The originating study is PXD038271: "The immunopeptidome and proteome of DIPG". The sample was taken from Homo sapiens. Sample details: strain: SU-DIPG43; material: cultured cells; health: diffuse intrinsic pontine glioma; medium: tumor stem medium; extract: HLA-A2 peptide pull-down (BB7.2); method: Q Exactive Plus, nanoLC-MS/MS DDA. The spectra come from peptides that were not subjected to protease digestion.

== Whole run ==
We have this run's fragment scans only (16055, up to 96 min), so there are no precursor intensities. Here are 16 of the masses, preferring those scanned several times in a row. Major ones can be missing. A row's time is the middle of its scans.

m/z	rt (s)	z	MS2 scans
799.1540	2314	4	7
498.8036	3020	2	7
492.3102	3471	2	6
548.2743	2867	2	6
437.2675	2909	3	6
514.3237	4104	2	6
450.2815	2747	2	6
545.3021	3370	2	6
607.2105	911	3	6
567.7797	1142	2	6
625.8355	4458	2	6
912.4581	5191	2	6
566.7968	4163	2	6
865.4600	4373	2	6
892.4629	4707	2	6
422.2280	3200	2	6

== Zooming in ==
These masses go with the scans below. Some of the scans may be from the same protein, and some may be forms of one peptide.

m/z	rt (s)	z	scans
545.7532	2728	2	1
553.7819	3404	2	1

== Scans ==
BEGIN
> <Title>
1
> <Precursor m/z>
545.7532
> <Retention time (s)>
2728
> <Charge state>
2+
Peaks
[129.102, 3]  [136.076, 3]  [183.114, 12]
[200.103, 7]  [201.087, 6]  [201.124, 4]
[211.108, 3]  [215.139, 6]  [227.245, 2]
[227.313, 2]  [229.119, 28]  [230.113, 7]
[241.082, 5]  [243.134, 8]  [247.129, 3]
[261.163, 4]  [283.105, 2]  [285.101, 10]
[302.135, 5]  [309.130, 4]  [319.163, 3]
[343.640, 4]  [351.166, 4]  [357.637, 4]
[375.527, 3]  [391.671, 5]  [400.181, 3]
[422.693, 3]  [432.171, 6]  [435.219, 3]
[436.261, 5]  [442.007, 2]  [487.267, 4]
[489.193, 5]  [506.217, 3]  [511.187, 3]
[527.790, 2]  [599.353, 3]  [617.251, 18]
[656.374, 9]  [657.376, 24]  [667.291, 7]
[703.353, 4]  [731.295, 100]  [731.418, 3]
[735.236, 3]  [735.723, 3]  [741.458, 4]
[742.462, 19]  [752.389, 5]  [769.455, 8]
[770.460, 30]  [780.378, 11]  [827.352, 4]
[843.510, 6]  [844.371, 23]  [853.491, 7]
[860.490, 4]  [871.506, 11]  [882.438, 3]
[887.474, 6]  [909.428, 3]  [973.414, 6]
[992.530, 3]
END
Identified fragments:
247.129  y2
285.101  b2
432.171  b3
489.193  b4
617.251  b5
309.130  b5(2+)
731.295  b6
844.371  b7
422.693  b7(2+)
973.414  b8
229.119  y2-H2O
667.291  b6-CH4SO
357.637  b6-NH3(2+)
780.378  b7-CH4SO
827.352  b7-NH3
909.428  b8-CH4SO
215.139  internal-LE-CO
243.134  internal-LE
Likeliest peptide: HM[Oxidation]FGQNLEV
Confidence: 99%
From: Protein fuzzy homolog (FUZ, Q9BT04)

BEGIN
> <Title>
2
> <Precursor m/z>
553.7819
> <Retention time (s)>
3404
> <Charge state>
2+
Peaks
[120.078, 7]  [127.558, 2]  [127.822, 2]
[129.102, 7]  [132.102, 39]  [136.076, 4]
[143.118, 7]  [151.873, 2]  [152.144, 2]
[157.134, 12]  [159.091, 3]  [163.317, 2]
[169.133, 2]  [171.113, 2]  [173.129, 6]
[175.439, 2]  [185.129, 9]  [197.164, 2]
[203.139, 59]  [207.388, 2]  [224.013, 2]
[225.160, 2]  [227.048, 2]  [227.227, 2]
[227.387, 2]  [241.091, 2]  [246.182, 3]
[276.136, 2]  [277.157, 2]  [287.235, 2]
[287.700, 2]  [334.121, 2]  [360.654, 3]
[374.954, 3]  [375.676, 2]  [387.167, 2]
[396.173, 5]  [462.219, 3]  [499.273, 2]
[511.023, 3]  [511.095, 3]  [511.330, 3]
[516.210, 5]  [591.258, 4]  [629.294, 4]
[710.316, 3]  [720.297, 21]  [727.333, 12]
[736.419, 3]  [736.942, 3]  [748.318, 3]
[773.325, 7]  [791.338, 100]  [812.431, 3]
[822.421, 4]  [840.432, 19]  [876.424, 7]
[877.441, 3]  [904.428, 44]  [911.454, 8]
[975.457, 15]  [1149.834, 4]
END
Identified fragments:
132.102  y1
203.139  y2
276.136  b2
462.219  b3
591.258  b4
720.297  b5
360.654  b5(2+)
791.338  b6
396.173  b6(2+)
904.428  b7
975.457  b8
185.129  y2-H2O
773.325  b6-H2O
387.167  b6-H2O(2+)
876.424  a7
334.121  internal-M[Oxidation]W
516.210  internal-WEEA
159.091  immonium W
Likeliest peptide: KM[Oxidation]WEEAIAL
Confidence: 99%
From: Dedicator of cytokinesis protein 1 (DOCK1, Q14185)

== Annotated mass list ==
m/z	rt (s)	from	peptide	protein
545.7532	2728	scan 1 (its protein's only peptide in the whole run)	HM[Oxidation]FGQNLEV	FUZ (rests on one peptide)
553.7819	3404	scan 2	KM[Oxidation]WEEAIAL	DOCK1